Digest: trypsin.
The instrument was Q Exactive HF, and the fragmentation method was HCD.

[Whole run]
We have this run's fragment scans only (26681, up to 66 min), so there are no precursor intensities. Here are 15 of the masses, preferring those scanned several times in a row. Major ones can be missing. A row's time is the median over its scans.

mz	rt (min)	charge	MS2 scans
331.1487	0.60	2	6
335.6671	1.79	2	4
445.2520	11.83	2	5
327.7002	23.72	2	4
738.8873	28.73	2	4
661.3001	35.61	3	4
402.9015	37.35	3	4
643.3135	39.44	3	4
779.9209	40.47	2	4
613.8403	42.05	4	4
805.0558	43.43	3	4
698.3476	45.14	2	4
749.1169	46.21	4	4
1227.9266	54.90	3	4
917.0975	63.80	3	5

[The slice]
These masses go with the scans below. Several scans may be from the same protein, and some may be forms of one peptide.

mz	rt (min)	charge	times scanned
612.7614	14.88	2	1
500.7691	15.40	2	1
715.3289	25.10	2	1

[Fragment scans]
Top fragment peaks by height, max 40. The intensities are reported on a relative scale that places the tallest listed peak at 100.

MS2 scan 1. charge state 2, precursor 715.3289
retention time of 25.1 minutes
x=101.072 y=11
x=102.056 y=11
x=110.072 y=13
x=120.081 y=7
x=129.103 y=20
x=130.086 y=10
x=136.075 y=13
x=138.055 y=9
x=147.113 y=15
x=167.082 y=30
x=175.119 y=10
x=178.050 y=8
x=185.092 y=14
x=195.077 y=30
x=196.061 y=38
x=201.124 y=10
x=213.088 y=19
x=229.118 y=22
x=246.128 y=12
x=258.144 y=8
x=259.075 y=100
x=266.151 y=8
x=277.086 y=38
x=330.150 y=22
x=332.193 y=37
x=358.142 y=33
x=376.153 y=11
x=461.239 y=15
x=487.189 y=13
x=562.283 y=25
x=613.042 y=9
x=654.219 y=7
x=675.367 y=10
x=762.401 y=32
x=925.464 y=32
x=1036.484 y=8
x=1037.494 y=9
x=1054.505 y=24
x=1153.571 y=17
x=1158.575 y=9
Peptide: EM[Oxidation]VEYSLTEGQK, probability 99%
Peak labels: {"101.072": "Q immonium", "102.056": "a1", "129.103": "y1-H2O", "130.086": "y1-NH3", "136.075": "Y immonium", "147.113": "y1", "201.124": "internal SL", "213.088": "b2-CH4SO", "229.118": "internal VE", "258.144": "y2-NH3", "259.075": "b2-H2O", "277.086": "b2", "332.193": "y3", "358.142": "b3-H2O", "376.153": "b3", "461.239": "y4", "487.189": "b4-H2O", "562.283": "y5", "675.367": "y6", "762.401": "y7", "925.464": "y8", "1036.484": "y9-H2O", "1037.494": "y9-H2O isotope", "1054.505": "y9", "1153.571": "y10"}

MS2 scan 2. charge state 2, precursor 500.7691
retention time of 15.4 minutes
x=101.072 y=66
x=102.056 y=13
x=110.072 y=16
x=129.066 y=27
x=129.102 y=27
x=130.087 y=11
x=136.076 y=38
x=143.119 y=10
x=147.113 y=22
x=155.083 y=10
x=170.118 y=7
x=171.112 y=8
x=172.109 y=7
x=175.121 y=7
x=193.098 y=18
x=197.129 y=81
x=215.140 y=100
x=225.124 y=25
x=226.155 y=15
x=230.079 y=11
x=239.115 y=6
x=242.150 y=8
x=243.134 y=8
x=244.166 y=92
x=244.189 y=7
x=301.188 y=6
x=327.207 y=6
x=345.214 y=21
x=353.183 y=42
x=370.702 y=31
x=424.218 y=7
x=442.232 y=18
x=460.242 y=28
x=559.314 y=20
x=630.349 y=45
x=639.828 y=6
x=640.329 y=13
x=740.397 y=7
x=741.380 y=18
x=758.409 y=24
Peptide: EIQAVDTPK, probability 99%
Peak labels: {"101.072": "Q immonium", "102.056": "a1", "129.102": "y1-H2O", "130.087": "y1-NH3", "143.119": "internal AV-CO", "147.113": "y1", "171.112": "internal AV", "215.140": "a2", "225.124": "b2-H2O", "226.155": "y2-H2O", "242.150": "internal IQ", "243.134": "b2", "244.166": "y2", "327.207": "y3-H2O", "345.214": "y3", "353.183": "b3-H2O", "370.702": "y7-H2O(2+)", "424.218": "b4-H2O", "442.232": "b4", "460.242": "y4", "559.314": "y5", "630.349": "y6", "740.397": "y7-H2O", "741.380": "y7-NH3", "758.409": "y7"}

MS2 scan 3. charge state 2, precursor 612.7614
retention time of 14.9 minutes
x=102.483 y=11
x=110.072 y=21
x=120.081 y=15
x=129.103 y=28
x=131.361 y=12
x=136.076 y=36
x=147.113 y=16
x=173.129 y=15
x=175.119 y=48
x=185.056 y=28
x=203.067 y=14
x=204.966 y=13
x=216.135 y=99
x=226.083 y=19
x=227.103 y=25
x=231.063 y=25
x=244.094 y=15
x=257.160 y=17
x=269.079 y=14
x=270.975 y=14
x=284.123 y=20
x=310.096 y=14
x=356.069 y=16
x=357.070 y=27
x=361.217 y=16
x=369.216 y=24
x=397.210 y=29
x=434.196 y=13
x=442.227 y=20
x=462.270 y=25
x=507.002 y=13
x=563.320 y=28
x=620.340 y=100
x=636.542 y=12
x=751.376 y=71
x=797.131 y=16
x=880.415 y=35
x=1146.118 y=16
Peptide: DDNEMGTTSVR, probability 99%
Peak labels: {"175.119": "y1", "203.067": "a2", "231.063": "b2", "257.160": "y2-NH3", "361.217": "y3", "462.270": "y4", "563.320": "y5", "620.340": "y6", "751.376": "y7", "880.415": "y8"}

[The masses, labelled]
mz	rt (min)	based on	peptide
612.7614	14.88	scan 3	DDNEMGTTSVR
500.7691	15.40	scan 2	EIQAVDTPK
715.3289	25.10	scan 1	EM[Oxidation]VEYSLTEGQK